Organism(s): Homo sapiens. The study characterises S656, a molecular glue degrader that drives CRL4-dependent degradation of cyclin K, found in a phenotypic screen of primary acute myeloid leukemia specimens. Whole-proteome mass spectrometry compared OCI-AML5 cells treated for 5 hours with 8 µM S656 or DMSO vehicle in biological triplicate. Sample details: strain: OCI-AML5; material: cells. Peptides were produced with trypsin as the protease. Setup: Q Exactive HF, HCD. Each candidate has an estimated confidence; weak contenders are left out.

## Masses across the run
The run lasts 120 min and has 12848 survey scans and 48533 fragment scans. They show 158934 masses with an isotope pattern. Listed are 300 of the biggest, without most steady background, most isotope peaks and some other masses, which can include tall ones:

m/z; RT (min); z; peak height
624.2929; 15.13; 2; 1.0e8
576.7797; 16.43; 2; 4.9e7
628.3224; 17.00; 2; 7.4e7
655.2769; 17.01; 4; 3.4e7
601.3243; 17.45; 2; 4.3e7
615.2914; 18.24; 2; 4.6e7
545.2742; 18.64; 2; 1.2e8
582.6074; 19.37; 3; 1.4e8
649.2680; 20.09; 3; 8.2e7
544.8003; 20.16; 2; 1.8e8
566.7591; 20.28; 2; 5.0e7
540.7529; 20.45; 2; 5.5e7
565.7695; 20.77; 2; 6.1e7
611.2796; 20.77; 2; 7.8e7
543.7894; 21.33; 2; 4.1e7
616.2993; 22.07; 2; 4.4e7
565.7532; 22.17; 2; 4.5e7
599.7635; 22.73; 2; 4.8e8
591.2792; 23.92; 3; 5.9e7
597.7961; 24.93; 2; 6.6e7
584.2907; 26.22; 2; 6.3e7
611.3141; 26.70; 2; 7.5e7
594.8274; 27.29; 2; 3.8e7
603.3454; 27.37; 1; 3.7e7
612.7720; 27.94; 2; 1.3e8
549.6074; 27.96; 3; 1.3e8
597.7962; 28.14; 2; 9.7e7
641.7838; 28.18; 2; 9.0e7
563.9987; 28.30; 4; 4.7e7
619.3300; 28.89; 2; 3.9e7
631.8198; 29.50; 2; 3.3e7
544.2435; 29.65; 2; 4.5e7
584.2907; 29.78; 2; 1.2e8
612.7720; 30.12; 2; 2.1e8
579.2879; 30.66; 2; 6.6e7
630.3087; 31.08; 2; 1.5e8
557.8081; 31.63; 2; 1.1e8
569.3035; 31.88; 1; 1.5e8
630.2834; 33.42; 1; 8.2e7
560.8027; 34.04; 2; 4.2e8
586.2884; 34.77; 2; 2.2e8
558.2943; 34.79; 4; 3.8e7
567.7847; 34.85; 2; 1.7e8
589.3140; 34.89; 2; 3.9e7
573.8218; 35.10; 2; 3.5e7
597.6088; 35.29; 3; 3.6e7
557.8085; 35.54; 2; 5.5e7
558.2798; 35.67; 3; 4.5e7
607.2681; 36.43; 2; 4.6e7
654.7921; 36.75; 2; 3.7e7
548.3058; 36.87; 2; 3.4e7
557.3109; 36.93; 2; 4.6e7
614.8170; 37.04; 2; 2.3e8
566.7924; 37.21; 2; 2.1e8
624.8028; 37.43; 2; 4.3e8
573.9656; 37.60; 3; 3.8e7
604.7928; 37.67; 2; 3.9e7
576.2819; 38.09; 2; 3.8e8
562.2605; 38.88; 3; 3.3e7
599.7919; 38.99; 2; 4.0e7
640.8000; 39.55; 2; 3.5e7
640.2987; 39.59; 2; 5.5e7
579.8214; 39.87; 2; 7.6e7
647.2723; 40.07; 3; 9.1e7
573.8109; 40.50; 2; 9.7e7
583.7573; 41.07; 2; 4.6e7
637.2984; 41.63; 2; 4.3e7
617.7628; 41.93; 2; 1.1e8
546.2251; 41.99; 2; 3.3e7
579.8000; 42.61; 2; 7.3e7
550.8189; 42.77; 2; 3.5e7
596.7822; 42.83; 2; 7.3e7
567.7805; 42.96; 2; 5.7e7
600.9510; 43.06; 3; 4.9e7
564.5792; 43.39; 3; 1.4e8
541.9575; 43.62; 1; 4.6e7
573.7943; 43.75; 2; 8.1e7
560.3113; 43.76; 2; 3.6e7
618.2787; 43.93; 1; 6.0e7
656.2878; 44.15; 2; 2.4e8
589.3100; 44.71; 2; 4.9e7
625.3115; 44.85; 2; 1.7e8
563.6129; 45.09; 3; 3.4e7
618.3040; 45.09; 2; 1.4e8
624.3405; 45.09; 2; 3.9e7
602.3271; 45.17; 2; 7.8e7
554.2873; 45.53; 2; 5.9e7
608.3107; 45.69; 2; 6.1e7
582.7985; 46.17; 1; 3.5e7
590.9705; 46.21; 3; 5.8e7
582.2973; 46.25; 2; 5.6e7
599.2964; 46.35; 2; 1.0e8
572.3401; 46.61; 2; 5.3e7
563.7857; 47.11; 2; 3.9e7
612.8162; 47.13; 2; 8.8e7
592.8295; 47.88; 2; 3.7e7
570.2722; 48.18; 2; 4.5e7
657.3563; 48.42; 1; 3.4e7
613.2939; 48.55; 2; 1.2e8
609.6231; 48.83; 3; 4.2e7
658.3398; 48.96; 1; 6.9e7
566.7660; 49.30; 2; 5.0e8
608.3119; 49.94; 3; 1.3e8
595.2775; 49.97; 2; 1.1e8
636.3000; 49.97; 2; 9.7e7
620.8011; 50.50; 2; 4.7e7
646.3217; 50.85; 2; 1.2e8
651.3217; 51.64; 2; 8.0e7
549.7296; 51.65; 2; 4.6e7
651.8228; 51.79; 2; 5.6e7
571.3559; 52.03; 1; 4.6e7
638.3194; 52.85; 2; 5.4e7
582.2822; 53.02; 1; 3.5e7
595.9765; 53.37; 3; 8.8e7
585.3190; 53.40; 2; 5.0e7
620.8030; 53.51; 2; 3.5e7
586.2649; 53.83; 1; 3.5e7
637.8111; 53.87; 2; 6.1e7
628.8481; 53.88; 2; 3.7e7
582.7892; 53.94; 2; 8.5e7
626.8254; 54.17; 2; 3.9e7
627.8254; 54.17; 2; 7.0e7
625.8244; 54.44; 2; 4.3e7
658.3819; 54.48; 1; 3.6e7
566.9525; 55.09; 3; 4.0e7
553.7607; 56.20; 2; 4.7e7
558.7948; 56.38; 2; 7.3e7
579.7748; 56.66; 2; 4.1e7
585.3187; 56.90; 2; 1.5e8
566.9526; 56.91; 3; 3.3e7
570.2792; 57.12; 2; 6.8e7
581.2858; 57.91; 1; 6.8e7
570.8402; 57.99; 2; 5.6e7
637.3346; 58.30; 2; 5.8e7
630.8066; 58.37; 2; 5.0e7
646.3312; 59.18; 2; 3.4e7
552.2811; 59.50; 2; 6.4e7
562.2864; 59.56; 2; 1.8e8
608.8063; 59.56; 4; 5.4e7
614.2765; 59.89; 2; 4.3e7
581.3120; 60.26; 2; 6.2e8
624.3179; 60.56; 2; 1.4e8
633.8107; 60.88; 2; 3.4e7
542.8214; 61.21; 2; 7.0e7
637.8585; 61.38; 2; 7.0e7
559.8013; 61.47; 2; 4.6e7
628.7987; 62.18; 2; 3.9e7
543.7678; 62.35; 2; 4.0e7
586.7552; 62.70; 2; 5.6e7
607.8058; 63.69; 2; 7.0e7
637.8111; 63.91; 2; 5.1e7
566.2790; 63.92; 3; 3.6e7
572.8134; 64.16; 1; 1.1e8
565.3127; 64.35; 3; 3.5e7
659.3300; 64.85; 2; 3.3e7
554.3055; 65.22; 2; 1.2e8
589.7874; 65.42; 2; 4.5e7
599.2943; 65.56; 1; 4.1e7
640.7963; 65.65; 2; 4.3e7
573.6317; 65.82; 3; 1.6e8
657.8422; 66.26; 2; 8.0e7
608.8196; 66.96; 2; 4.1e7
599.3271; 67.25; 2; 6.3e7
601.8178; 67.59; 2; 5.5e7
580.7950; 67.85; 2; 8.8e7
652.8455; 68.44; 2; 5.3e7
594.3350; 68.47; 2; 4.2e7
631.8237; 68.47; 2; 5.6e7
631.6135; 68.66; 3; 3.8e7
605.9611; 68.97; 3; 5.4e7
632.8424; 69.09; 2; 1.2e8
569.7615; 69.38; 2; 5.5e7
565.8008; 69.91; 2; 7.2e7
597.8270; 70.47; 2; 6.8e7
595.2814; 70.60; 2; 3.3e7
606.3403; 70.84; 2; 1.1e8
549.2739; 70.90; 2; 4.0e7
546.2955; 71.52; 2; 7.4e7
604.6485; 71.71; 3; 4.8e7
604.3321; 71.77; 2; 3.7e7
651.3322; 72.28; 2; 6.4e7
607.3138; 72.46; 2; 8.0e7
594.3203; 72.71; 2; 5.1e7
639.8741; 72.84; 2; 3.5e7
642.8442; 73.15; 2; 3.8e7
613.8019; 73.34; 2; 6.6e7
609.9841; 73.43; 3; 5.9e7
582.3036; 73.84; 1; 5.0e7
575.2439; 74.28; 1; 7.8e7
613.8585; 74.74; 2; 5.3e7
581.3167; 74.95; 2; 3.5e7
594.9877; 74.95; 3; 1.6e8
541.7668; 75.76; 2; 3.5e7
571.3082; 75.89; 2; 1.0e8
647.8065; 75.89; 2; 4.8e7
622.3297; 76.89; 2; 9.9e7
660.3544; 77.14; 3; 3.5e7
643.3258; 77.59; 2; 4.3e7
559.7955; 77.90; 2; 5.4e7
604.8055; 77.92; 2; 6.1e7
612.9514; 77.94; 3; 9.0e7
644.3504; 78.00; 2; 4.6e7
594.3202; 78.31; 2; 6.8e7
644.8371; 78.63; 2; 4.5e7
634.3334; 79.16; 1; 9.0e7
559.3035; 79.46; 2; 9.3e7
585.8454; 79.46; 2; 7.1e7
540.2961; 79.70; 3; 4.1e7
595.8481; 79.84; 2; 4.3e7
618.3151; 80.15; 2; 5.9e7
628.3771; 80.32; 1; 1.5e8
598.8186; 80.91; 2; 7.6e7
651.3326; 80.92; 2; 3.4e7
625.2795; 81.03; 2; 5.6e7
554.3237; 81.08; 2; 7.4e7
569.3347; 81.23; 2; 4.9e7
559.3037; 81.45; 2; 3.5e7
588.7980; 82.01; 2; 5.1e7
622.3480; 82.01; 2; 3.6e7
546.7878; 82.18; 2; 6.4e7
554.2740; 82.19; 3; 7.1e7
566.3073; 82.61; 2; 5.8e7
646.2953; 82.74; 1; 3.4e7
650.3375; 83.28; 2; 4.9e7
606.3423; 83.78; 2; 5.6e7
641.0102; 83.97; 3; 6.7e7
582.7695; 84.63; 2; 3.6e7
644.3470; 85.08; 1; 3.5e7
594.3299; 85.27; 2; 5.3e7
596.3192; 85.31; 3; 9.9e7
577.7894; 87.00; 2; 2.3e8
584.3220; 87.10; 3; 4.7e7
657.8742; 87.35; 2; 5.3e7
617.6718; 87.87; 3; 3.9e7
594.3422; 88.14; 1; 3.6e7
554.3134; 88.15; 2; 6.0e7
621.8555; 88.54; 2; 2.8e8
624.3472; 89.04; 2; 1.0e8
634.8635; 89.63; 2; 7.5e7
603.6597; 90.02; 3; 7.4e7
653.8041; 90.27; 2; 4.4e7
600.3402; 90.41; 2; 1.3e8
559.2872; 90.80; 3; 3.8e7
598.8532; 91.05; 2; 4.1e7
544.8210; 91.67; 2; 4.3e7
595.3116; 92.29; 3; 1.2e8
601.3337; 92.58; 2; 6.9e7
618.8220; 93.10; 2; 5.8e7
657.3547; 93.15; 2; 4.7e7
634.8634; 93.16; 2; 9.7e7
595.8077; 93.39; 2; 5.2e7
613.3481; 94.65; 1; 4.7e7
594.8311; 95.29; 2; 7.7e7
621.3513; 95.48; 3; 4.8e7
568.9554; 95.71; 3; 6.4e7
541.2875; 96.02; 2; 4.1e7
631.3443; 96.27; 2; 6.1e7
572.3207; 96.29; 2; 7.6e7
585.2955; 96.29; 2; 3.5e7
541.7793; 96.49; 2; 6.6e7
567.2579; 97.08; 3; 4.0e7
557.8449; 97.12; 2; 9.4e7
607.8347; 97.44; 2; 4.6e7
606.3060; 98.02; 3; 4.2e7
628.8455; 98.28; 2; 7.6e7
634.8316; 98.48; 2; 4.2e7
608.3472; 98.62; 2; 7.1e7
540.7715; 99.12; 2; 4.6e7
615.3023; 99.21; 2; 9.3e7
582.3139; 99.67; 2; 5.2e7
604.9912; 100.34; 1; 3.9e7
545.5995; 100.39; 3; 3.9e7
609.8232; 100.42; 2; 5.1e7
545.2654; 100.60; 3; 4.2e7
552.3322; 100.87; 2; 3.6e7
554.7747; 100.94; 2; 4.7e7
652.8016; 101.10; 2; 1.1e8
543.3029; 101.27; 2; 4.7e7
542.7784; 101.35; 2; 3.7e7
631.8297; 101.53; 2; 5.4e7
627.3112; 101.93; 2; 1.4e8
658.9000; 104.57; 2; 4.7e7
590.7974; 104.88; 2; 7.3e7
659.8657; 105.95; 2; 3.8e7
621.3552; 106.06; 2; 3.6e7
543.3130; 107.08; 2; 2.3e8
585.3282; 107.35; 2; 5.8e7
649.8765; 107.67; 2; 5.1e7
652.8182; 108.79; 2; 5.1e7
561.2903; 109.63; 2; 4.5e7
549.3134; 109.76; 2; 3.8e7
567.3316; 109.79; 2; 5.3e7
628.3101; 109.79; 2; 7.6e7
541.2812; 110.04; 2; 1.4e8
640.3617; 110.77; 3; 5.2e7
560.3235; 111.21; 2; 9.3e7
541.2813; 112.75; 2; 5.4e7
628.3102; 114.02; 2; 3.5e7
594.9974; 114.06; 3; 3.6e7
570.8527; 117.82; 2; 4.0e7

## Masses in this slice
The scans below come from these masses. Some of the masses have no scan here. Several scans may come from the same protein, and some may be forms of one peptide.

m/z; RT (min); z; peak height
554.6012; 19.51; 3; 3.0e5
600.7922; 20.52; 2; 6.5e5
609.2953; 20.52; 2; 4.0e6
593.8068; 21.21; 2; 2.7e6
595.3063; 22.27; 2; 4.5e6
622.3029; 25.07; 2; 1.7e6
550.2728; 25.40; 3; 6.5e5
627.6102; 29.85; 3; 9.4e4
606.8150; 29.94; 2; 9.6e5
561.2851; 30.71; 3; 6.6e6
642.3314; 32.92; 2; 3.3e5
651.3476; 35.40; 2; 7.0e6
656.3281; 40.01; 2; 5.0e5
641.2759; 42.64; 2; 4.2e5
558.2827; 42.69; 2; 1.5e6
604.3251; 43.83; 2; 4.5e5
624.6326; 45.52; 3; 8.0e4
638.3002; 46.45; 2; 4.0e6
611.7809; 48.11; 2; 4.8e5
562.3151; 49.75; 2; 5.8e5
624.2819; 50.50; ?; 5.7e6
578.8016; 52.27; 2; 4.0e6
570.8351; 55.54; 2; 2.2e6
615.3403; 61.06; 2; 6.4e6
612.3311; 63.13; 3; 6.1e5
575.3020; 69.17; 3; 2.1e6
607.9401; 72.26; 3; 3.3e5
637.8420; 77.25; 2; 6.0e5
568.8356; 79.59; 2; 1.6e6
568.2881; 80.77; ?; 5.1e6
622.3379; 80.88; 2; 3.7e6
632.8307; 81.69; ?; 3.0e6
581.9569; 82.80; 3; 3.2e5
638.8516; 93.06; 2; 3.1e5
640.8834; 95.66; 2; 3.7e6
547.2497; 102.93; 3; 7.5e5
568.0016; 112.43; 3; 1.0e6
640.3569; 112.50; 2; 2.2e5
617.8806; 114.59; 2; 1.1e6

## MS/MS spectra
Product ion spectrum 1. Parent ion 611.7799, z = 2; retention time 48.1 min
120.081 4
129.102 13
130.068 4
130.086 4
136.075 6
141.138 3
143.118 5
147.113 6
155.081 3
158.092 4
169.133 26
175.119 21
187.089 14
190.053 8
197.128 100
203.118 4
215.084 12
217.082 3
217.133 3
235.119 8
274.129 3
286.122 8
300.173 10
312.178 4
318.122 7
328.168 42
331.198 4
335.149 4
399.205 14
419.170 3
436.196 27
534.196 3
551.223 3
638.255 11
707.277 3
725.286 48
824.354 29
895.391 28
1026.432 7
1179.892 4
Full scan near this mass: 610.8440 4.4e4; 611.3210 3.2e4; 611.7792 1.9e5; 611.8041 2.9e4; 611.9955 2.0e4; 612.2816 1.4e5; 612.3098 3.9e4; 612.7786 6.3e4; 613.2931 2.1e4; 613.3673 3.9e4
Explained peaks:
- 175.119: y1
- 335.149: y2
- 436.196: y3
- 551.223: y4
- 638.255: y5
- 725.286: y6
- 824.354: y7
- 895.391: y8
- 1026.432: y9
- 197.128: b2
- 328.168: b3
- 399.205: b4
- 158.092: y1-NH3
- 318.122: y2-NH3
- 419.170: y3-NH3
- 534.196: y4-NH3
- 707.277: y6-H2O
- 169.133: a2
- 300.173: a3
- 217.082: DT internal
Leading candidate: (+26.02)-LGMAVSSDTC(+57.02)R
How sure: very likely, 90%

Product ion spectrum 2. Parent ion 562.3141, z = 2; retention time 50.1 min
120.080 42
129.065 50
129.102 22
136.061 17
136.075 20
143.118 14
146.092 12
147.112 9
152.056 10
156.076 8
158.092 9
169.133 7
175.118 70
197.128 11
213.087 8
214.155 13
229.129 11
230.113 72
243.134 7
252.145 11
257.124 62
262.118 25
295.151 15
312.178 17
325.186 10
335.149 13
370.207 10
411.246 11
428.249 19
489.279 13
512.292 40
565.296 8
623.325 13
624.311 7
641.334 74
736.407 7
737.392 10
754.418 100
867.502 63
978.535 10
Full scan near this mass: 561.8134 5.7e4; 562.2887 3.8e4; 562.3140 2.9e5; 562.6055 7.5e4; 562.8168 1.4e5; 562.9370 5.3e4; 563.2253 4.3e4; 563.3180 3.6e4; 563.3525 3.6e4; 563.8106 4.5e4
Explained peaks:
- 175.118: y1
- 312.178: y2
- 411.246: y3
- 512.292: y4
- 641.334: y5
- 754.418: y6
- 867.502: y7
- 129.065: b2
- 257.124: b3
- 370.207: b4
- 158.092: y1-NH3
- 295.151: y2-NH3
- 623.325: y5-H2O
- 624.311: y5-NH3
- 736.407: y6-H2O
- 737.392: y6-NH3
- 978.535: y8-NH3
- 489.279: y8-H2O++
- 229.129: a3
- 243.134: LE internal
Leading candidate: GAQLLETVHR
How sure: near certain, 99%

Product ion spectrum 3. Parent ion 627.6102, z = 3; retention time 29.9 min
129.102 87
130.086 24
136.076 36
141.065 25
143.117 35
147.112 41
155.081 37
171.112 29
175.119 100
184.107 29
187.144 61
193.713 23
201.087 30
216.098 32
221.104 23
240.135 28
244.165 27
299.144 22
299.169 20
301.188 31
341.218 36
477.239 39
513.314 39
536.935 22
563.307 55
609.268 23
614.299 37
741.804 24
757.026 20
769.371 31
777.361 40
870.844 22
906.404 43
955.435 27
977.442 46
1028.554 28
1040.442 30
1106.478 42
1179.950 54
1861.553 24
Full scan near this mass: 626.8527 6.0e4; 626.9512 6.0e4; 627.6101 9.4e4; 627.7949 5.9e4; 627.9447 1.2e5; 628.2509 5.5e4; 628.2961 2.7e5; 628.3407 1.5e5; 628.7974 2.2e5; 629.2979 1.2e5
Explained peaks:
- 175.119: y1
- 477.239: y4
- 614.299: y5
- 777.361: y6
- 906.404: y7
- 977.442: y8
- 1106.478: y9
- 216.098: b3
- 609.268: y10-NH3++
- 141.065: b2-H2O
- 136.076: immonium Y
Leading candidate: ASGLAC(+57.02)SQEAEYHSQSR
How sure: near certain, 99%

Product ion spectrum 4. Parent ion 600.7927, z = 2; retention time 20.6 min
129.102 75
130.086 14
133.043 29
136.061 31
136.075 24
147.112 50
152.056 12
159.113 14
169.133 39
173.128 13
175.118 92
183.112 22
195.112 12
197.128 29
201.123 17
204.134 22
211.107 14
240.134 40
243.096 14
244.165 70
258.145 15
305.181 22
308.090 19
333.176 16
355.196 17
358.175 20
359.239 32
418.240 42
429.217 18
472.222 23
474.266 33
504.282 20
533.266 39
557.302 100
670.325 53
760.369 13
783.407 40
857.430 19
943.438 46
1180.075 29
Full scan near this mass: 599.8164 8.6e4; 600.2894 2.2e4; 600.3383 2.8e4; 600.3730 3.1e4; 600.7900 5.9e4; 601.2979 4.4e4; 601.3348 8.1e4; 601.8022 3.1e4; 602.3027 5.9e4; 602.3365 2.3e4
Explained peaks:
- 175.118: y1
- 418.240: y3
- 533.266: y4
- 670.325: y5
- 783.407: y6
- 943.438: y7
- 472.222: y7++
- 258.145: b3
- 240.134: b3-H2O
- 133.043: immonium C(cam)
Leading candidate: GSIC(+57.02)LHDKDR
How sure: near certain, 99%

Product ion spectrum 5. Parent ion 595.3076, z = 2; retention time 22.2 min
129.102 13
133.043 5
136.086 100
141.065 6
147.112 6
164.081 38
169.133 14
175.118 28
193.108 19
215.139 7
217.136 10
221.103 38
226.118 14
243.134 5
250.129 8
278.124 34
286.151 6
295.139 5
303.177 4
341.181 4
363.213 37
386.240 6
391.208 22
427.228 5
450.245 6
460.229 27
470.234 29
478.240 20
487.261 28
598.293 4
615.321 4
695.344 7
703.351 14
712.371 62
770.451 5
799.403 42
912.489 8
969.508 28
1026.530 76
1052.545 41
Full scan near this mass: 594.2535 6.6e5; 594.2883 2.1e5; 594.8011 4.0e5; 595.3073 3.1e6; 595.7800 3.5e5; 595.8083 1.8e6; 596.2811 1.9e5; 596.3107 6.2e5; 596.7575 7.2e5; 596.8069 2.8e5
Explained peaks:
- 175.118: y1
- 303.177: y2
- 487.261: y4
- 615.321: y5
- 712.371: y6
- 799.403: y7
- 912.489: y8
- 969.508: y9
- 1026.530: y10
- 164.081: b1
- 221.103: b2
- 278.124: b3
- 391.208: b4
- 478.240: b5
- 703.351: b7
- 286.151: y2-NH3
- 470.234: y4-NH3
- 598.293: y5-NH3
- 695.344: y6-NH3
- 460.229: b5-H2O
- 136.086: a1
- 193.108: a2
- 250.129: a3
- 363.213: a4
- 450.245: a5
- 226.118: PQ internal
Leading candidate: (+26.02)-HGGLSPQPSQR
How sure: very likely, 90%

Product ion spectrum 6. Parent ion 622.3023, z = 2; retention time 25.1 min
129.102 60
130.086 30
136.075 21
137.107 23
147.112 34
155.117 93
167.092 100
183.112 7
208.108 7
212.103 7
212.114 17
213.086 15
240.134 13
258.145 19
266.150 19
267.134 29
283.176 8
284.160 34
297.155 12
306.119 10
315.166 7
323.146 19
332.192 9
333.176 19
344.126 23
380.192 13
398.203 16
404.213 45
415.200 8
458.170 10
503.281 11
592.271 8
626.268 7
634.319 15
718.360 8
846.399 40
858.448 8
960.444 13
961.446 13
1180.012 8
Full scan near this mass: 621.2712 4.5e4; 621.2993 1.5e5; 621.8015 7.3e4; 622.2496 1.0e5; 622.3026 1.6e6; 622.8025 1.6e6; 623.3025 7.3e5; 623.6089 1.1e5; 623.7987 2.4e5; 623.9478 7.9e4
Explained peaks:
- 147.112: y1
- 333.176: y3
- 404.213: y4
- 503.281: y5
- 634.319: y6
- 846.399: y8
- 960.444: y9
- 284.160: b2
- 398.203: b3
- 129.102: y1-H2O
- 130.086: y1-NH3
- 258.145: y2-H2O
- 315.166: y3-H2O
- 266.150: b2-H2O
- 267.134: b2-NH3
- 380.192: b3-H2O
- 592.271: b5-H2O
- 212.103: NP internal
- 213.086: PD internal
- 344.126: PDM internal
- 458.170: NPDM internal
- 961.446: y9 13C
Leading candidate: (+26.02)-EKNPDMVAGEK
How sure: very likely, 85%

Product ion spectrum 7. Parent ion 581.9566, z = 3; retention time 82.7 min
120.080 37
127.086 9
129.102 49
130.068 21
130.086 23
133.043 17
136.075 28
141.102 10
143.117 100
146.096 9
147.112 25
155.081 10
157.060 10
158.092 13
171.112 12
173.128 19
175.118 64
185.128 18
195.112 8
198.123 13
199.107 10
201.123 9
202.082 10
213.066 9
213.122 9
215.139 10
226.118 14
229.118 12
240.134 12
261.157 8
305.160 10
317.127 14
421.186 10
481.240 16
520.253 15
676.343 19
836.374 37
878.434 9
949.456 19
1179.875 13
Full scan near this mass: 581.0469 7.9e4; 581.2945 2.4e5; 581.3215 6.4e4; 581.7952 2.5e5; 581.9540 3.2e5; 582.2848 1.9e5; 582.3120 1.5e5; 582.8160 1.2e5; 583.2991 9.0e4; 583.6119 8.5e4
Explained peaks:
- 175.118: y1
- 421.186: y3
- 520.253: y4
- 676.343: y6
- 836.374: y7
- 949.456: y8
- 199.107: b2
- 481.240: b5
- 158.092: y1-NH3
- 171.112: a2
- 226.118: AGP internal
- 317.127: C(+57.02)GV internal
- 133.043: immonium C(cam)
Leading candidate: (+26.02)-TAGPQSQVLC(+57.02)GVVMDR
How sure: very likely, 85%

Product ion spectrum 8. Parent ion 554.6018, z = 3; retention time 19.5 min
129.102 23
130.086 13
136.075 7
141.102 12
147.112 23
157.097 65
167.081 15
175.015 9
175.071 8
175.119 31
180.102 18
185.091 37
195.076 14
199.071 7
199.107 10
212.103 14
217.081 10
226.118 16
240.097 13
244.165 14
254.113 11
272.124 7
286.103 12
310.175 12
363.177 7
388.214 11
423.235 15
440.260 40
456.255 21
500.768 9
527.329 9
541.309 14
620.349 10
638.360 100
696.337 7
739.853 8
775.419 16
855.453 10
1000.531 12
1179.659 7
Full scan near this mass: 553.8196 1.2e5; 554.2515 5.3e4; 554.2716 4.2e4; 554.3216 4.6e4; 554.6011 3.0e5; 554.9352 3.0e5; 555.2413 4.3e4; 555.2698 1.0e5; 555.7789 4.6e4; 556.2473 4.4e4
Explained peaks:
- 175.119: y1
- 440.260: y4
- 541.309: y5
- 638.360: y6
- 775.419: y7
- 388.214: y7++
- 1000.531: y9
- 500.768: y9++
- 185.091: b2
- 272.124: b3
- 423.235: y4-NH3
- 620.349: y6-H2O
- 167.081: b2-H2O
- 254.113: b3-H2O
- 157.097: a2
- 175.071: SS internal
- 199.071: SE-H2O internal
- 199.107: PT internal
- 217.081: SE internal
- 226.118: PQ internal
- 363.177: PQH internal
Leading candidate: SPSSESSPQHPTPPAR
How sure: near certain, 99%

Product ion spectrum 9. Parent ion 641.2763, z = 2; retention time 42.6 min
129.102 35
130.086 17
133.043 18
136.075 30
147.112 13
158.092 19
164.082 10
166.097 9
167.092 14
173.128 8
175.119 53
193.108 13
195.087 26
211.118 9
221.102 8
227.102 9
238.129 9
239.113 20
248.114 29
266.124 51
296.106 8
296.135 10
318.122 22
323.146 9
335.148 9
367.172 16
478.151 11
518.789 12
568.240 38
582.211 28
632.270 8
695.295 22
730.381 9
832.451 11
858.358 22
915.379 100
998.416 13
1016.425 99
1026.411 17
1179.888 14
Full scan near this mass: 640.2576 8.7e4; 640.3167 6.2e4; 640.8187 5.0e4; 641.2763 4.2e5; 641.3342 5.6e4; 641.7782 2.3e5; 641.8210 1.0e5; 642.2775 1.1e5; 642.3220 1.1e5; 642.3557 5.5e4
Explained peaks:
- 175.119: y1
- 335.148: y2
- 582.211: y4
- 695.295: y5
- 858.358: y6
- 915.379: y7
- 1016.425: y8
- 266.124: b3
- 367.172: b4
- 158.092: y1-NH3
- 318.122: y2-NH3
- 478.151: y3-NH3
- 998.416: y8-H2O
- 568.240: y9-H2O++
- 248.114: b3-H2O
- 238.129: a3
- 632.270: precursor-H2O++
- 167.092: GH-CO internal
- 195.087: GH internal
- 211.118: HT-CO internal
- 221.102: HT-H2O internal
- 239.113: HT internal
- 296.135: GHT internal
- 133.043: immonium C(cam)
- 136.075: immonium Y
Leading candidate: AGHTGYLSC(+57.02)C(+57.02)R
How sure: near certain, 99%

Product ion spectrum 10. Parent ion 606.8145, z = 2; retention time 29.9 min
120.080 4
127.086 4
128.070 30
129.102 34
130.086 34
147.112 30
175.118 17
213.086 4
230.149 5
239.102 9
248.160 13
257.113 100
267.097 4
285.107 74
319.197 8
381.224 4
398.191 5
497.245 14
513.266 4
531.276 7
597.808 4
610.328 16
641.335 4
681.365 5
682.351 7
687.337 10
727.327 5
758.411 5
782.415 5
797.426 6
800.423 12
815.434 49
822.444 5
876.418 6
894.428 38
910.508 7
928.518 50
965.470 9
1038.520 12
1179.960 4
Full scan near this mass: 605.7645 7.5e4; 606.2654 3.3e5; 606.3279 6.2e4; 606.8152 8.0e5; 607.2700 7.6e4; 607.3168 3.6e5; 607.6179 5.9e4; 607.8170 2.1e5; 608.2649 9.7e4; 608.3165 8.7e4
Explained peaks:
- 147.112: y1
- 248.160: y2
- 319.197: y3
- 531.276: y5
- 758.411: y7
- 815.434: y8
- 928.518: y9
- 285.107: b2
- 398.191: b3
- 682.351: b6
- 894.428: b8
- 965.470: b9
- 129.102: y1-H2O
- 130.086: y1-NH3
- 230.149: y2-H2O
- 513.266: y5-H2O
- 797.426: y8-H2O
- 910.508: y9-H2O
- 267.097: b2-H2O
- 876.418: b8-H2O
- 128.070: a1
- 257.113: a2
- 597.808: precursor-H2O++
- 213.086: PD internal
Leading candidate: (+26.02)-EELGARPDATK
How sure: very likely, 90%

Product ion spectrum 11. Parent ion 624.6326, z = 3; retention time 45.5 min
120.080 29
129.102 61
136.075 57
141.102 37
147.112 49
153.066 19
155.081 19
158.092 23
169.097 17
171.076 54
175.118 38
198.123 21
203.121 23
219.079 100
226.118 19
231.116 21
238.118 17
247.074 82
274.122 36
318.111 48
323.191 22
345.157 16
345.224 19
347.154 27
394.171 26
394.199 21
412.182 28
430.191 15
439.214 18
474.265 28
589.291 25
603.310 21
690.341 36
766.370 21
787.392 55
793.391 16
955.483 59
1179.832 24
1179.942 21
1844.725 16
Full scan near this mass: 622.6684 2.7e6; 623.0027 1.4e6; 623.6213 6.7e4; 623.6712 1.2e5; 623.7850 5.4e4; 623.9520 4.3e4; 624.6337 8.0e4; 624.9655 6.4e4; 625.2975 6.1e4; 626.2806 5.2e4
Explained peaks:
- 147.112: y1
- 589.291: y6
- 690.341: y7
- 787.392: y8
- 394.199: y8++
- 955.483: y10
- 247.074: b2
- 318.111: b3
- 129.102: y1-H2O
- 219.079: a2
- 226.118: APG internal
- 274.122: MAA internal
- 430.191: PGTSS internal
Leading candidate: DMAAPGTSSVPAPTAGNAEK
How sure: very likely, 90%

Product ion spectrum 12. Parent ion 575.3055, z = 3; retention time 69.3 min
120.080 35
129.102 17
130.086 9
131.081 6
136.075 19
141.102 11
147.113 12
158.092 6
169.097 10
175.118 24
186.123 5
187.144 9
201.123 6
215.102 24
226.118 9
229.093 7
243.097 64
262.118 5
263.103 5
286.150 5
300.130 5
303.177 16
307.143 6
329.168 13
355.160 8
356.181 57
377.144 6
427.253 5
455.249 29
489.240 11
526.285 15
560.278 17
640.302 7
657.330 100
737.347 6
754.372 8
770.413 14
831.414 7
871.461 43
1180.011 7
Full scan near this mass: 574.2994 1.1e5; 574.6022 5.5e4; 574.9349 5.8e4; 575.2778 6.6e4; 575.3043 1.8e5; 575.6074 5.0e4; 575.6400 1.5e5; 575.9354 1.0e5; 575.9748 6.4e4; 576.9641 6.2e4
Explained peaks:
- 175.118: y1
- 303.177: y2
- 489.240: y4
- 560.278: y5
- 657.330: y6
- 329.168: y6++
- 770.413: y7
- 871.461: y8
- 243.097: b2
- 356.181: b3
- 455.249: b4
- 526.285: b5
- 754.372: b7
- 158.092: y1-NH3
- 286.150: y2-NH3
- 640.302: y6-NH3
- 737.347: b7-NH3
- 215.102: a2
- 427.253: a4
- 141.102: PA-CO internal
- 169.097: PA internal
- 201.123: VT internal
- 226.118: PAG internal
- 229.093: NN internal
- 300.130: ANN internal
- 355.160: PAGE internal
Leading candidate: (+26.02)-SELVANNVTLPAGEQR
How sure: very likely, 85%

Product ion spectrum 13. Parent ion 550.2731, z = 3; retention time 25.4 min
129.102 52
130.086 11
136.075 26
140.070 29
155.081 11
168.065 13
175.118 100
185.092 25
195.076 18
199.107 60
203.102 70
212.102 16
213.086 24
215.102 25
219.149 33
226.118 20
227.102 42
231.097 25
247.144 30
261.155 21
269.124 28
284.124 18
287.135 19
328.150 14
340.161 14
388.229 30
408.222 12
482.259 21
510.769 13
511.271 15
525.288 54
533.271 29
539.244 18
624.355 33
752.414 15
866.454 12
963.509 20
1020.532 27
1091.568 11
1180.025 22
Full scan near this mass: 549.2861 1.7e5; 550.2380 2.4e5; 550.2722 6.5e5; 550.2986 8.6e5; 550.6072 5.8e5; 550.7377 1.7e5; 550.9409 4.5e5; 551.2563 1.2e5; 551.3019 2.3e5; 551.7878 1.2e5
Explained peaks:
- 175.118: y1
- 388.229: y3
- 525.288: y4
- 624.355: y5
- 752.414: y6
- 866.454: y7
- 963.509: y8
- 482.259: y8++
- 1020.532: y9
- 510.769: y9++
- 1091.568: y10
- 231.097: b2
- 328.150: b3
- 213.086: b2-H2O
- 203.102: a2
- 155.081: GP internal
- 199.107: EP-CO internal
- 212.102: PN internal
- 226.118: AGP internal
- 227.102: EP internal
- 269.124: GPN internal
- 340.161: PNQ internal
- 511.271: y9++ 13C
Leading candidate: TEPETAGPNQVHNVR
How sure: near certain, 99%

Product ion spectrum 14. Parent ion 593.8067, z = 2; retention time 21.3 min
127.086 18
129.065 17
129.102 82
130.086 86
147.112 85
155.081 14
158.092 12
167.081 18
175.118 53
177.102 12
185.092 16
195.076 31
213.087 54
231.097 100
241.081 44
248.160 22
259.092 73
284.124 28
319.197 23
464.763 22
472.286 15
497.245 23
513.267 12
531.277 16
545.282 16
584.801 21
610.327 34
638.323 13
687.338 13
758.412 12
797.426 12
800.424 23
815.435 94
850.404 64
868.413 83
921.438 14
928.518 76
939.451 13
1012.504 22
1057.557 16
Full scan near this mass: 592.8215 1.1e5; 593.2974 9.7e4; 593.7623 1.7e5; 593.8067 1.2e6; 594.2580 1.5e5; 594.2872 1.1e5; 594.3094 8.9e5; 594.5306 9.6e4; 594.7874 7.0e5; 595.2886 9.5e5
Relative to scan 10, the neutral mass is about 26.02 Da lighter. Shared peaks include that scan's y1, y2, y3, y5, y7, y8 and y9. Shifted by that mass: that scan's b2 to 259.092, b8 to 868.413, b9 to 939.451.
Explained peaks:
- 147.112: y1
- 248.160: y2
- 319.197: y3
- 531.277: y5
- 758.412: y7
- 815.435: y8
- 928.518: y9
- 464.763: y9++
- 1057.557: y10
- 259.092: b2
- 868.413: b8
- 939.451: b9
- 129.102: y1-H2O
- 130.086: y1-NH3
- 513.267: y5-H2O
- 797.426: y8-H2O
- 241.081: b2-H2O
- 638.323: b6-H2O
- 850.404: b8-H2O
- 921.438: b9-H2O
- 231.097: a2
- 584.801: precursor-H2O++
- 129.065: GA internal
- 185.092: PD-CO internal
- 213.087: PD internal
- 284.124: PDA internal
Leading candidate: EELGARPDATK
How sure: near certain, 99%

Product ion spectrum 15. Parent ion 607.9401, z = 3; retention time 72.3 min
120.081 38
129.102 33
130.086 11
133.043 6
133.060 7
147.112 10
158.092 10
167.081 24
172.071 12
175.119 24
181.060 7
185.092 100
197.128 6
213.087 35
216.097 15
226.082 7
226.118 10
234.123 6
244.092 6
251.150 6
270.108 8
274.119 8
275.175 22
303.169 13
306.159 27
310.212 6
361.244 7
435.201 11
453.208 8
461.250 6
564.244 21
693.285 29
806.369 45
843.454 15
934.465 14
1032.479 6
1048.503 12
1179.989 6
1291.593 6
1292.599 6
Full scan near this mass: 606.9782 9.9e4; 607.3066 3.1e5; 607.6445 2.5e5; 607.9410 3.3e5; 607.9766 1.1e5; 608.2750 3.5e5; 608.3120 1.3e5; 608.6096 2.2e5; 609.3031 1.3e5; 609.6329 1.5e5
Explained peaks:
- 175.119: y1
- 306.159: y2
- 435.201: y3
- 564.244: y4
- 693.285: y5
- 806.369: y6
- 934.465: y7
- 1048.503: y8
- 1291.593: y10
- 213.087: b2
- 270.108: b3
- 158.092: y1-NH3
- 185.092: a2
- 172.071: GN internal
- 216.097: DQ-CO internal
- 244.092: DQ internal
- 120.081: immonium F
- 1292.599: y10 13C
Leading candidate: (+26.02)-DAGNFDQNKLEEEMR
How sure: very likely, 85%

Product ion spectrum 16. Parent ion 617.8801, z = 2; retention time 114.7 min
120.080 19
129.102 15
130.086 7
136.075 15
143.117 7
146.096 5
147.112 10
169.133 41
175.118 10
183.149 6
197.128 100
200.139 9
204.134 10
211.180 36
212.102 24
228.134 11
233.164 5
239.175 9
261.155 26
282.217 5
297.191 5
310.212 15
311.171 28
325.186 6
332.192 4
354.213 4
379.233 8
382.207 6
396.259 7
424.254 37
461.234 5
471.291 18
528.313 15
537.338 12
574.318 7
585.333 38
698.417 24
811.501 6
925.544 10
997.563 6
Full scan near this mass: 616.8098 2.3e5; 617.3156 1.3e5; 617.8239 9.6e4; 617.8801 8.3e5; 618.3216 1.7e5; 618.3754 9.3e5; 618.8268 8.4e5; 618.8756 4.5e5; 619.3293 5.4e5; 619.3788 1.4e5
Explained peaks:
- 147.112: y1
- 204.134: y2
- 261.155: y3
- 471.291: y5
- 528.313: y6
- 585.333: y7
- 698.417: y8
- 811.501: y9
- 925.544: y10
- 197.128: b2
- 310.212: b3
- 424.254: b4
- 537.338: b5
- 129.102: y1-H2O
- 130.086: y1-NH3
- 169.133: a2
- 282.217: a3
- 396.259: a4
- 200.139: IN-CO internal
- 212.102: GGP internal
- 228.134: IN internal
- 325.186: LGGP internal
Leading candidate: (+26.02)-LGINLLGGPLGGK
How sure: very likely, 90%

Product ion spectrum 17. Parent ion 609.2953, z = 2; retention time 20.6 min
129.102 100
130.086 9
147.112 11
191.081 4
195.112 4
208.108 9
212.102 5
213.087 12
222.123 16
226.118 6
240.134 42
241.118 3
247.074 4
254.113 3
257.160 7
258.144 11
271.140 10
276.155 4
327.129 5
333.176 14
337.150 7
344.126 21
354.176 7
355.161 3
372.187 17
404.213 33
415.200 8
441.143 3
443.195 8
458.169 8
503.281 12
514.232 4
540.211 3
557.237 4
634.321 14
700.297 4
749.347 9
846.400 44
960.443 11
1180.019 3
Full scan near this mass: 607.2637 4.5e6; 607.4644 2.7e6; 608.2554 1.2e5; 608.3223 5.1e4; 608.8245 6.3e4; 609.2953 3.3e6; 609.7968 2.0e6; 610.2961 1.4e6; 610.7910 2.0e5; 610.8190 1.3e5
Relative to scan 6, the neutral mass is about 26.01 Da lighter. The peaks in common include that scan's y1, y3, y4, y5, y6, y8 and y9. Moved by the same mass: that scan's b2 to 258.144, b3 to 372.187.
Explained peaks:
- 147.112: y1
- 276.155: y2
- 333.176: y3
- 404.213: y4
- 503.281: y5
- 634.321: y6
- 749.347: y7
- 846.400: y8
- 960.443: y9
- 258.144: b2
- 372.187: b3
- 129.102: y1-H2O
- 130.086: y1-NH3
- 240.134: b2-H2O
- 241.118: b2-NH3
- 354.176: b3-H2O
- 355.161: b3-NH3
- 212.102: NP internal
- 213.087: PD internal
- 247.074: DM internal
- 327.129: NPD internal
- 344.126: PDM internal
- 443.195: PDMV internal
- 458.169: NPDM internal
- 514.232: PDMVA internal
Leading candidate: EKNPDMVAGEK
How sure: near certain, 99%

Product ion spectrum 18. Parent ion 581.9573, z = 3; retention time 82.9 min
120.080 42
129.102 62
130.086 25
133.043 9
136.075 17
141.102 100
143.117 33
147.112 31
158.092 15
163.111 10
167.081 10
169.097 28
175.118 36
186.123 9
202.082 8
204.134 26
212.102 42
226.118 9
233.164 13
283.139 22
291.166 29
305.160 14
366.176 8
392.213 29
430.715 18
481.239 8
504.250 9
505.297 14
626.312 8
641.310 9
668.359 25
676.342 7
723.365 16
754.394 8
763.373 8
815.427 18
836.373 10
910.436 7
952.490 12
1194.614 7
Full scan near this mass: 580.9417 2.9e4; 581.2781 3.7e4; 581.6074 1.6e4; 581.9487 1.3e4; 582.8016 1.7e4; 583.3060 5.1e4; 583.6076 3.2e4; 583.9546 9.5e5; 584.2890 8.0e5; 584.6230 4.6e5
Explained peaks:
- 175.118: y1
- 676.342: y6
- 836.373: y7
- 481.239: b5
- 158.092: y1-NH3
- 133.043: immonium C(cam)
Leading candidate: (+26.02)-TAGPQSQVLC(+57.02)GVVMDR
How sure: toss-up, 40%
Other candidates: EM(+15.99)LFGSLARPGHPMGK (long shot, 15%)

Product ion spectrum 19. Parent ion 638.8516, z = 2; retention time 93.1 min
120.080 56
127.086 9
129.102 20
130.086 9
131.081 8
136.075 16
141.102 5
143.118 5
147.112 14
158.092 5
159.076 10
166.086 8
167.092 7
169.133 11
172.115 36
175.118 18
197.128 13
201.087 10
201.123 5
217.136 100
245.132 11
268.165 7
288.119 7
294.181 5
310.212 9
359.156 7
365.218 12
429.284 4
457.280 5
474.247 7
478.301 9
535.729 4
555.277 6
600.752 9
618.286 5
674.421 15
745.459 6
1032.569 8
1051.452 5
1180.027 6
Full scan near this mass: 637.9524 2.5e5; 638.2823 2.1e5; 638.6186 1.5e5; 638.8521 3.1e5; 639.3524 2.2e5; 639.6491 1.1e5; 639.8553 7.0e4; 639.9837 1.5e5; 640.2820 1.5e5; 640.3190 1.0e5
Explained peaks:
- 147.112: y1
- 365.218: y3
- 478.301: y4
- 674.421: y6
- 745.459: y7
- 1032.569: y10
- 245.132: b2
- 129.102: y1-H2O
- 130.086: y1-NH3
- 201.123: y2-NH3
- 217.136: a2
- 131.081: SA-CO internal
- 159.076: SA internal
- 169.133: PV-CO internal
- 197.128: PV internal
- 201.087: AE internal
- 268.165: APV internal
- 288.119: SAE internal
- 310.212: PVL internal
- 359.156: SAEA internal
- 457.280: PVLF internal
- 120.080: immonium F
Leading candidate: MISAEAPVLFAK
How sure: near certain, 99%

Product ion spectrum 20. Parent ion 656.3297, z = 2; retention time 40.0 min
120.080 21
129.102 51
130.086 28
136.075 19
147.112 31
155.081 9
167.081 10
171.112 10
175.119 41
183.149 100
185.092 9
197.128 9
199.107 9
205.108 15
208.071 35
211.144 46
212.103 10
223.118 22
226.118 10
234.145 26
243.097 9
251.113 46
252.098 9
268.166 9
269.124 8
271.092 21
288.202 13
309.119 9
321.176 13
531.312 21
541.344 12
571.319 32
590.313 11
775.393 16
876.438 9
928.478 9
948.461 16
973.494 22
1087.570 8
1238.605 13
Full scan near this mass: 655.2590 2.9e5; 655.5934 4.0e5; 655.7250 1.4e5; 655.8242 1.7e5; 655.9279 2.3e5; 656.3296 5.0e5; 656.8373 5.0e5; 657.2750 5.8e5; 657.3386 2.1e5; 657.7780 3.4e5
Explained peaks:
- 147.112: y1
- 234.145: y2
- 321.176: y3
- 531.312: y5
- 948.461: y9
- 251.113: b2
- 129.102: y1-H2O
- 130.086: y1-NH3
- 223.118: a2
Leading candidate: (+26.02)-SHISDQSPLSSK
How sure: likely, 75%

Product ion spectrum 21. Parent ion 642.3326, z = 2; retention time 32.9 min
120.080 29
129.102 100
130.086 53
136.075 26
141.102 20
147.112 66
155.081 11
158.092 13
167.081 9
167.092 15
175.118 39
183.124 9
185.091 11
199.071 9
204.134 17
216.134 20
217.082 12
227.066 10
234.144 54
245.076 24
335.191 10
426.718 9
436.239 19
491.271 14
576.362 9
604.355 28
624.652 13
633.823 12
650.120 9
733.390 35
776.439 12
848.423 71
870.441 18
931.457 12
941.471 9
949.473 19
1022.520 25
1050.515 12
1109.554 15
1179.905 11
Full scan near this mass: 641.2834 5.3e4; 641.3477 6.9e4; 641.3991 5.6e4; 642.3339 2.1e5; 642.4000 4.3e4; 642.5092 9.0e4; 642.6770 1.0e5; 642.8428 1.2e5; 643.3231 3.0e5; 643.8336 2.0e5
Explained peaks:
- 147.112: y1
- 234.144: y2
- 335.191: y3
- 436.239: y4
- 183.124: b1
- 491.271: b5
- 604.355: b6
- 733.390: b7
- 848.423: b8
- 949.473: b9
- 1050.515: b10
- 129.102: y1-H2O
- 130.086: y1-NH3
- 216.134: y2-H2O
- 931.457: b9-H2O
- 576.362: a6
- 1022.520: a10
- 633.823: precursor-NH3++
- 155.081: GP internal
- 199.071: DT-H2O internal
- 217.082: DT internal
- 227.066: ED-H2O internal
- 245.076: ED internal
Leading candidate: (+26.02)-RGPPGLEDTTSK
How sure: very likely, 85%

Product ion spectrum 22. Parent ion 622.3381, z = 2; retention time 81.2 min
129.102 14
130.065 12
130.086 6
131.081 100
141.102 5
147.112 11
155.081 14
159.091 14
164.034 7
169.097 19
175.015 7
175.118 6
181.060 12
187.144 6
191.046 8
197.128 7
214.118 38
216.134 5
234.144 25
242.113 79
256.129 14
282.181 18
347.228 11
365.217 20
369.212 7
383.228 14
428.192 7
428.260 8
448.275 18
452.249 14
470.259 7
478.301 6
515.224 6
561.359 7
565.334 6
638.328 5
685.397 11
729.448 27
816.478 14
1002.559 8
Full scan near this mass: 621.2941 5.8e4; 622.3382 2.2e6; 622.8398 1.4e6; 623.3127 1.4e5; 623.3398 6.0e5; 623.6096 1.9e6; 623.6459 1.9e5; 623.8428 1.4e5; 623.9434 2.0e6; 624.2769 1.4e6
Explained peaks:
- 147.112: y1
- 234.144: y2
- 347.228: y3
- 448.275: y4
- 561.359: y5
- 729.448: y7
- 816.478: y8
- 1002.559: y9
- 242.113: b2
- 428.192: b3
- 515.224: b4
- 129.102: y1-H2O
- 130.086: y1-NH3
- 216.134: y2-H2O
- 214.118: a2
- 141.102: PA-CO internal
- 169.097: PA internal
- 256.129: SPA internal
- 282.181: PAL internal
- 369.212: SPAL internal
- 383.228: PALT internal
- 159.091: immonium W
Leading candidate: (+26.02)-SQWSPALTISK
How sure: very likely, 85%

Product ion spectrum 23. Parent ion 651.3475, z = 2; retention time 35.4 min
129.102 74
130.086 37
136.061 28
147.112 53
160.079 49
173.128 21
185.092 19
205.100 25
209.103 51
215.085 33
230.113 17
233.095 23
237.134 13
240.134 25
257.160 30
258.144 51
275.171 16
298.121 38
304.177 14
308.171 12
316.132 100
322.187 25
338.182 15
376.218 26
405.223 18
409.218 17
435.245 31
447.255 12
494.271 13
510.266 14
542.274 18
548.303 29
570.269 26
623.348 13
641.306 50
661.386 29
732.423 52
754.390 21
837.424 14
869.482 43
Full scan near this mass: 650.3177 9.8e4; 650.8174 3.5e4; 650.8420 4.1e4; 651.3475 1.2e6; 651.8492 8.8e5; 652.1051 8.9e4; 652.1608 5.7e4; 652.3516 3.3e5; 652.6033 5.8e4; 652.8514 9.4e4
Explained peaks: no ion series assigned
Leading candidate: no peptide assigned

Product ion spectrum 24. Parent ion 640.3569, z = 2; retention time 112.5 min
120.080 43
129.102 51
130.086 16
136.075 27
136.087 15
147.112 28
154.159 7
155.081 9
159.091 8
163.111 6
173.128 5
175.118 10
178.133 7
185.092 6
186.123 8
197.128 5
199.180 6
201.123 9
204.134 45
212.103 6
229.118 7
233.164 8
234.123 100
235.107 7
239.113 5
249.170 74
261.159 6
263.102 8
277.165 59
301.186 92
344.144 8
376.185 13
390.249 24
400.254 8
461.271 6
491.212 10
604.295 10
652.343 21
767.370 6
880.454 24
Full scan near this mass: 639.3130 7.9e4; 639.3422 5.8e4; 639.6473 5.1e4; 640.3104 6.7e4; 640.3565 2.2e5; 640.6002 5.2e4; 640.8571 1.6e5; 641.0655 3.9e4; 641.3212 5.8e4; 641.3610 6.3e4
Explained peaks:
- 147.112: y1
- 204.134: y2
- 301.186: y3
- 400.254: y4
- 277.165: b2
- 390.249: b3
- 652.343: b5
- 880.454: b7
- 129.102: y1-H2O
- 130.086: y1-NH3
- 186.123: y2-H2O
- 249.170: a2
- 155.081: PG internal
- 197.128: VP internal
- 201.123: DI-CO internal
- 229.118: DI internal
- 233.164: LF-CO internal
- 235.107: FD-CO internal
- 261.159: LF internal
- 263.102: FD internal
- 344.144: DID internal
- 376.185: LFD internal
- 491.212: FDID internal
- 120.080: immonium F
Leading candidate: (+26.02)-IHLFDIDVPGK
How sure: very likely, 90%

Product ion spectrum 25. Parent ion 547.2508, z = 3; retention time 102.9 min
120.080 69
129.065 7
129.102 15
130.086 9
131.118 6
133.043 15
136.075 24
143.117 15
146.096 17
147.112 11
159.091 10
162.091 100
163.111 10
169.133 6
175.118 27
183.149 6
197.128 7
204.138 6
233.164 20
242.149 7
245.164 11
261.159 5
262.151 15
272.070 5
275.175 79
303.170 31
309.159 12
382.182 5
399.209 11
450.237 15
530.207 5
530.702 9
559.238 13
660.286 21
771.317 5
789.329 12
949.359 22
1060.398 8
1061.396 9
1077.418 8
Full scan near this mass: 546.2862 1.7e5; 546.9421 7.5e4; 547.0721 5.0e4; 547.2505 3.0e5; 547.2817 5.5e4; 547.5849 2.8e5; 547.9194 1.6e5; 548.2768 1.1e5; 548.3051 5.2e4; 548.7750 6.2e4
Explained peaks:
- 175.118: y1
- 262.151: y2
- 399.209: y3
- 559.238: y4
- 660.286: y5
- 789.329: y6
- 949.359: y7
- 1077.418: y8
- 303.170: b2
- 450.237: b3
- 382.182: y3-NH3
- 771.317: y6-H2O
- 1060.398: y8-NH3
- 530.207: y8-H2O++
- 530.702: y8-NH3++
- 275.175: a2
- 233.164: FL-CO internal
- 242.149: LQ internal
- 261.159: FL internal
- 120.080: immonium F
- 133.043: immonium C(cam)
- 136.075: immonium Y
- 1061.396: y8-NH3 13C
Leading candidate: (+26.02)-LYFLQC(+57.02)ETC(+57.02)HSR
How sure: very likely, 85%

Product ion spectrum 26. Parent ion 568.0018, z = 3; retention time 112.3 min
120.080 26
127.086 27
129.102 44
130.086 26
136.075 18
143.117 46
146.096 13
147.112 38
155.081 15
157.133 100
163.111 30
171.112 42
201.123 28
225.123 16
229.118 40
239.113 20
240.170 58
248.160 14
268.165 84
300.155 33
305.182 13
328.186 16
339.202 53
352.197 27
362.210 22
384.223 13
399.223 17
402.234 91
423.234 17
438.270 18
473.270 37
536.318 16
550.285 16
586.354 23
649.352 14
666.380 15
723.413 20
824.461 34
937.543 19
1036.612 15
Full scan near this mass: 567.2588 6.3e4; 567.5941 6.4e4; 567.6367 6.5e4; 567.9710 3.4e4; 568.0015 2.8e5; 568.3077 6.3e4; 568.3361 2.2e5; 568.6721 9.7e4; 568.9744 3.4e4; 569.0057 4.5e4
Explained peaks:
- 147.112: y1
- 248.160: y2
- 305.182: y3
- 402.234: y4
- 473.270: y5
- 586.354: y6
- 723.413: y7
- 362.210: y7++
- 824.461: y8
- 937.543: y9
- 1036.612: y10
- 268.165: b2
- 339.202: b3
- 438.270: b4
- 666.380: b6
- 129.102: y1-H2O
- 130.086: y1-NH3
- 384.223: y4-H2O
- 550.285: b5-NH3
- 649.352: b6-NH3
- 240.170: a2
- 127.086: PG-CO internal
- 143.117: AV-CO internal
- 155.081: PG internal
- 171.112: AV internal
- 201.123: VE-CO internal
- 229.118: VE internal
- 239.113: TH internal
- 300.155: AVE internal
- 328.186: VEV internal
- 352.197: ITH internal
- 399.223: AVEV internal
- 423.234: THLA internal
Leading candidate: (+26.02)-LQAVEVVITHLAPGTK
How sure: very likely, 90%

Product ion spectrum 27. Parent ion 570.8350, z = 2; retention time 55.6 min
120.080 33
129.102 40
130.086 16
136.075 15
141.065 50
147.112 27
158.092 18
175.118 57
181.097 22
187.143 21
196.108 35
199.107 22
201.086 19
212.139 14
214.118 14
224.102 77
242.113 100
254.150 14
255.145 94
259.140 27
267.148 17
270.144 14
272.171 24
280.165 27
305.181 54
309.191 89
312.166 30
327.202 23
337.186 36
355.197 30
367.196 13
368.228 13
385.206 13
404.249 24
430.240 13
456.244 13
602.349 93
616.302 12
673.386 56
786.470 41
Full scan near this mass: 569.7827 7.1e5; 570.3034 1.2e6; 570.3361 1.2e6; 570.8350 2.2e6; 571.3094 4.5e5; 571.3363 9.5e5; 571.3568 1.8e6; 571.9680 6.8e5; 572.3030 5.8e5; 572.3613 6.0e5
Explained peaks:
- 147.112: y1
- 305.181: y3
- 404.249: y4
- 602.349: y6
- 673.386: y7
- 786.470: y8
- 141.065: b2
- 242.113: b3
- 355.197: b4
- 129.102: y1-H2O
- 130.086: y1-NH3
- 224.102: b3-H2O
- 337.186: b4-H2O
- 214.118: a3
- 327.202: a4
- 181.097: PT-H2O internal
- 199.107: PT internal
- 270.144: APT internal
- 385.206: PTVS internal
- 456.244: PTVSA internal
Leading candidate: (+26.02)-GGTILAPTVSAK
How sure: very likely, 90%

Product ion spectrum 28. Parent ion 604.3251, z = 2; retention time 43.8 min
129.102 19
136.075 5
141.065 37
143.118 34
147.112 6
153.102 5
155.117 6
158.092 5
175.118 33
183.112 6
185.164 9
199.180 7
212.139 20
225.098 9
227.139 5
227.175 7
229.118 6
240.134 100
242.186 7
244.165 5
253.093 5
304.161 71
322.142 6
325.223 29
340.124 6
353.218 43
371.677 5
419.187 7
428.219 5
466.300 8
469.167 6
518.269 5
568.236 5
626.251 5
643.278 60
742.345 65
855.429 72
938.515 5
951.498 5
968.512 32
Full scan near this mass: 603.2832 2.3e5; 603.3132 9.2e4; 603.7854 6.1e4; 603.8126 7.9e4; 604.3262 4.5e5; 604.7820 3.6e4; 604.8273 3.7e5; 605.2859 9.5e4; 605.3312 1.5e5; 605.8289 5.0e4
Explained peaks:
- 175.118: y1
- 304.161: y2
- 419.187: y3
- 643.278: y5
- 322.142: y5++
- 742.345: y6
- 371.677: y6++
- 855.429: y7
- 428.219: y7++
- 968.512: y8
- 141.065: b2
- 240.134: b3
- 353.218: b4
- 466.300: b5
- 158.092: y1-NH3
- 626.251: y5-NH3
- 212.139: a3
- 325.223: a4
- 199.180: IL-CO internal
- 225.098: SH internal
- 227.175: IL internal
- 253.093: HD internal
- 340.124: SHD internal
- 469.167: SHDE internal
Leading candidate: (+26.02)-GGVILVSHDER
How sure: very likely, 90%

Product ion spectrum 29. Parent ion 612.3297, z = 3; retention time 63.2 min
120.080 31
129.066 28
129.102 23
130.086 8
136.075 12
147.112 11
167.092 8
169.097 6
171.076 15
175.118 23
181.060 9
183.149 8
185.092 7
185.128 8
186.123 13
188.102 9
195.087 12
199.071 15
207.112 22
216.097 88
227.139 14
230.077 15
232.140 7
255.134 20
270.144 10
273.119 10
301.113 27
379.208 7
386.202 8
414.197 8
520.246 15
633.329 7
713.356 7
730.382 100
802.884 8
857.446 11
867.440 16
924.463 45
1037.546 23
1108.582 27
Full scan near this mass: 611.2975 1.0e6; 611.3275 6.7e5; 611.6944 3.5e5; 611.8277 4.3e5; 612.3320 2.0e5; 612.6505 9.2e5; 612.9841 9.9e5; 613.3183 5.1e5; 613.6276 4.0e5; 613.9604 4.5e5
Explained peaks:
- 147.112: y1
- 188.102: y3++
- 867.440: b10
- 924.463: b11
- 129.102: y1-H2O
- 130.086: y1-NH3
Leading candidate: QAVGPGGVNSGPVQIVNNK
How sure: toss-up, 60%
Other candidates: QSSSRIAHQRIHTGEK (long shot, 15%)

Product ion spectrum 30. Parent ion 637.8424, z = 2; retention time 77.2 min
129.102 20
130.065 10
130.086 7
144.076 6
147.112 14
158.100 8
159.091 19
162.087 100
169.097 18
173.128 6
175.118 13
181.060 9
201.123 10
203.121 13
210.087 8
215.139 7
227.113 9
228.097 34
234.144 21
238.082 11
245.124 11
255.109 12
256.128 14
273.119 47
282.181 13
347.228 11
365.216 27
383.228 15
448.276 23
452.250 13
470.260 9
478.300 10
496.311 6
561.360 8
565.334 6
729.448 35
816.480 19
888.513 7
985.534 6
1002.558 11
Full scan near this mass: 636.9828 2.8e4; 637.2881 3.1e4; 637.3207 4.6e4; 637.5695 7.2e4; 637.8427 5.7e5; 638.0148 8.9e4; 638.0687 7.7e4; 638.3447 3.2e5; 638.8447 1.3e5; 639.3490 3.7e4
Against scan 22, this peptide measures about 31.01 Da heavier. Recurring here: scan 22's y1, y2, y3, y4, y5, y7, y8 and y9. Shifted by that mass: that scan's b2 to 273.119.
Explained peaks:
- 147.112: y1
- 234.144: y2
- 347.228: y3
- 448.276: y4
- 561.360: y5
- 729.448: y7
- 816.480: y8
- 1002.558: y9
- 273.119: b2
- 129.102: y1-H2O
- 130.086: y1-NH3
- 985.534: y9-NH3
- 255.109: b2-H2O
- 245.124: a2
- 256.128: SPA internal
- 282.181: PAL internal
- 383.228: PALT internal
- 496.311: PALTI internal
- 159.091: immonium W
Leading candidate: (+57.02)-SQWSPALTISK
How sure: likely, 70%

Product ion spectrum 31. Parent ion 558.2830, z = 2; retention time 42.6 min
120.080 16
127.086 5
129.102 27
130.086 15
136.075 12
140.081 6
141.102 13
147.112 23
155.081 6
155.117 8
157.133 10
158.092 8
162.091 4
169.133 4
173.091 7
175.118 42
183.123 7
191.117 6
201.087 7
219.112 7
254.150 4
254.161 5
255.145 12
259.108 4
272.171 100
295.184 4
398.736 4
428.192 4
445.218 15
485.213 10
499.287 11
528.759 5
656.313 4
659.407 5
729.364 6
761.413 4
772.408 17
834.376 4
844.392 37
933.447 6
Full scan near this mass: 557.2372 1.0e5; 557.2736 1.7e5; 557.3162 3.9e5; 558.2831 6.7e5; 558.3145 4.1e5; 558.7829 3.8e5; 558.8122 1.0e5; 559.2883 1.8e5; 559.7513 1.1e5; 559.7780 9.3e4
Explained peaks:
- 175.118: y1
- 834.376: y6
- 933.447: y7
- 183.123: b1
- 158.092: y1-NH3
Leading candidate: (+26.02)-RVEELC(+57.02)QR
How sure: long shot, 25%
Other candidates: KAPDAEELDK (long shot, 20%)

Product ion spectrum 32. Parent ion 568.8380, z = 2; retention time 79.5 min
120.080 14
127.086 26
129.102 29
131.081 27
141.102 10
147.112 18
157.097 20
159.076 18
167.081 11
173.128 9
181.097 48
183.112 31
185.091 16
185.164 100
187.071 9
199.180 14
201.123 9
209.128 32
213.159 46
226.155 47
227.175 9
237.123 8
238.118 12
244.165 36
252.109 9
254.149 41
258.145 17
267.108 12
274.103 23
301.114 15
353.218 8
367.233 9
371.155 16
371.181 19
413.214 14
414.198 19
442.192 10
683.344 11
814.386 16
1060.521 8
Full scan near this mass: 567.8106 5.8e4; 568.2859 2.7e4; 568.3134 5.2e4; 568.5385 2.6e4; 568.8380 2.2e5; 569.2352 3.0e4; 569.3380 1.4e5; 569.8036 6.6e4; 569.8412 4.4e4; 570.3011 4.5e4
Explained peaks:
- 147.112: y1
- 244.165: y2
- 254.149: b2
- 367.233: b3
- 129.102: y1-H2O
- 237.123: b2-NH3
- 127.086: a1
- 226.155: a2
- 301.114: GDQ internal
- 414.198: LGDQ internal
Leading candidate: (+26.02)-QVLLGDQIPK
How sure: toss-up, 40%

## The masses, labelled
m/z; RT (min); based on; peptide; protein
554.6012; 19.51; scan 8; SPSSESSPQHPTPPAR; MAP2K7
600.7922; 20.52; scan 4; GSIC(+57.02)LHDKDR; MBLAC2
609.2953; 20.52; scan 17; EKNPDMVAGEK; EIF2S2
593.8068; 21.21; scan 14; EELGARPDATK; ITGAL
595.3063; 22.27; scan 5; (+26.02)-HGGLSPQPSQR; ITGAL
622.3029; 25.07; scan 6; (+26.02)-EKNPDMVAGEK; EIF2S2
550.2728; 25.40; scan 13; TEPETAGPNQVHNVR; RASAL3
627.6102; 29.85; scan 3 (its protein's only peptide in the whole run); ASGLAC(+57.02)SQEAEYHSQSR; ASPM (rests on one peptide)
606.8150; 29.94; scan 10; (+26.02)-EELGARPDATK; ITGAL
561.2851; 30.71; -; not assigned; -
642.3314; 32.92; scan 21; (+26.02)-RGPPGLEDTTSK; USP19
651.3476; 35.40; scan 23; not assigned; -
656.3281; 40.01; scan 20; (+26.02)-SHISDQSPLSSK (uncertain); TMPO, if the peptide is right
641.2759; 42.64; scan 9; AGHTGYLSC(+57.02)C(+57.02)R; GNB1
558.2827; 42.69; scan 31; (+26.02)-RVEELC(+57.02)QR (only a guess); RNF40, if the peptide is right
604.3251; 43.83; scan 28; (+26.02)-GGVILVSHDER; ABCF3
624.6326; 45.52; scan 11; DMAAPGTSSVPAPTAGNAEK; DDX46
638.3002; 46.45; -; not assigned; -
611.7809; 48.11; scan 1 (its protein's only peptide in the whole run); (+26.02)-LGMAVSSDTC(+57.02)R; COMMD6 (rests on one peptide)
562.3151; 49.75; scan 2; GAQLLETVHR; HAT1
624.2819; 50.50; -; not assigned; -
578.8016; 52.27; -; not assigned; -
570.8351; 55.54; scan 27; (+26.02)-GGTILAPTVSAK; DDX46
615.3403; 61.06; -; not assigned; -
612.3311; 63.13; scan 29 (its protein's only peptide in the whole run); QAVGPGGVNSGPVQIVNNK (uncertain); PTOV1, if the peptide is right (rests on one peptide)
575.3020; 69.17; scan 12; (+26.02)-SELVANNVTLPAGEQR; TMPO
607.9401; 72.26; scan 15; (+26.02)-DAGNFDQNKLEEEMR; DDX46
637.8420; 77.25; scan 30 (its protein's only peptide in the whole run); (+57.02)-SQWSPALTISK (uncertain); UBE2D2 (or a close relative), if the peptide is right (rests on one peptide)
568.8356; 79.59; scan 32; (+26.02)-QVLLGDQIPK (only a guess); PSMB6, if the peptide is right
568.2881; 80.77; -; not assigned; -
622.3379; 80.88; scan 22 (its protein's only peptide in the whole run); (+26.02)-SQWSPALTISK; UBE2D2 (or a close relative) (rests on one peptide)
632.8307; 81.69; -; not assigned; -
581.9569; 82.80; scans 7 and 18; (+26.02)-TAGPQSQVLC(+57.02)GVVMDR; ADD1
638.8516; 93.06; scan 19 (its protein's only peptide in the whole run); MISAEAPVLFAK; NFYC (rests on one peptide)
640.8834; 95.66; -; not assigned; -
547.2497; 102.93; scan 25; (+26.02)-LYFLQC(+57.02)ETC(+57.02)HSR; EIF2S2
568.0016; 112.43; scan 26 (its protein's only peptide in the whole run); (+26.02)-LQAVEVVITHLAPGTK; CARHSP1 (rests on one peptide)
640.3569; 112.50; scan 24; (+26.02)-IHLFDIDVPGK; NIT2
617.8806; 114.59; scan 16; (+26.02)-LGINLLGGPLGGK; NEK9

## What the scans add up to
- Scans 5, 10 and 14: 2 peptides of Integrin alpha-L (ITGAL, P20701). These scans cover residues 247-257 and 558-568 of its 1170 residues.
- Scans 6, 17 and 25: 2 peptides of Eukaryotic translation initiation factor 2 subunit 2 (EIF2S2, P20042). These scans cover residues 189-199 and 297-308 of its 333 residues.
- Scans 11, 15 and 27: 3 peptides of Probable ATP-dependent RNA helicase DDX46 (DDX46, Q7L014). These scans cover residues 147-161, 829-848 and 883-894 of its 1031 residues.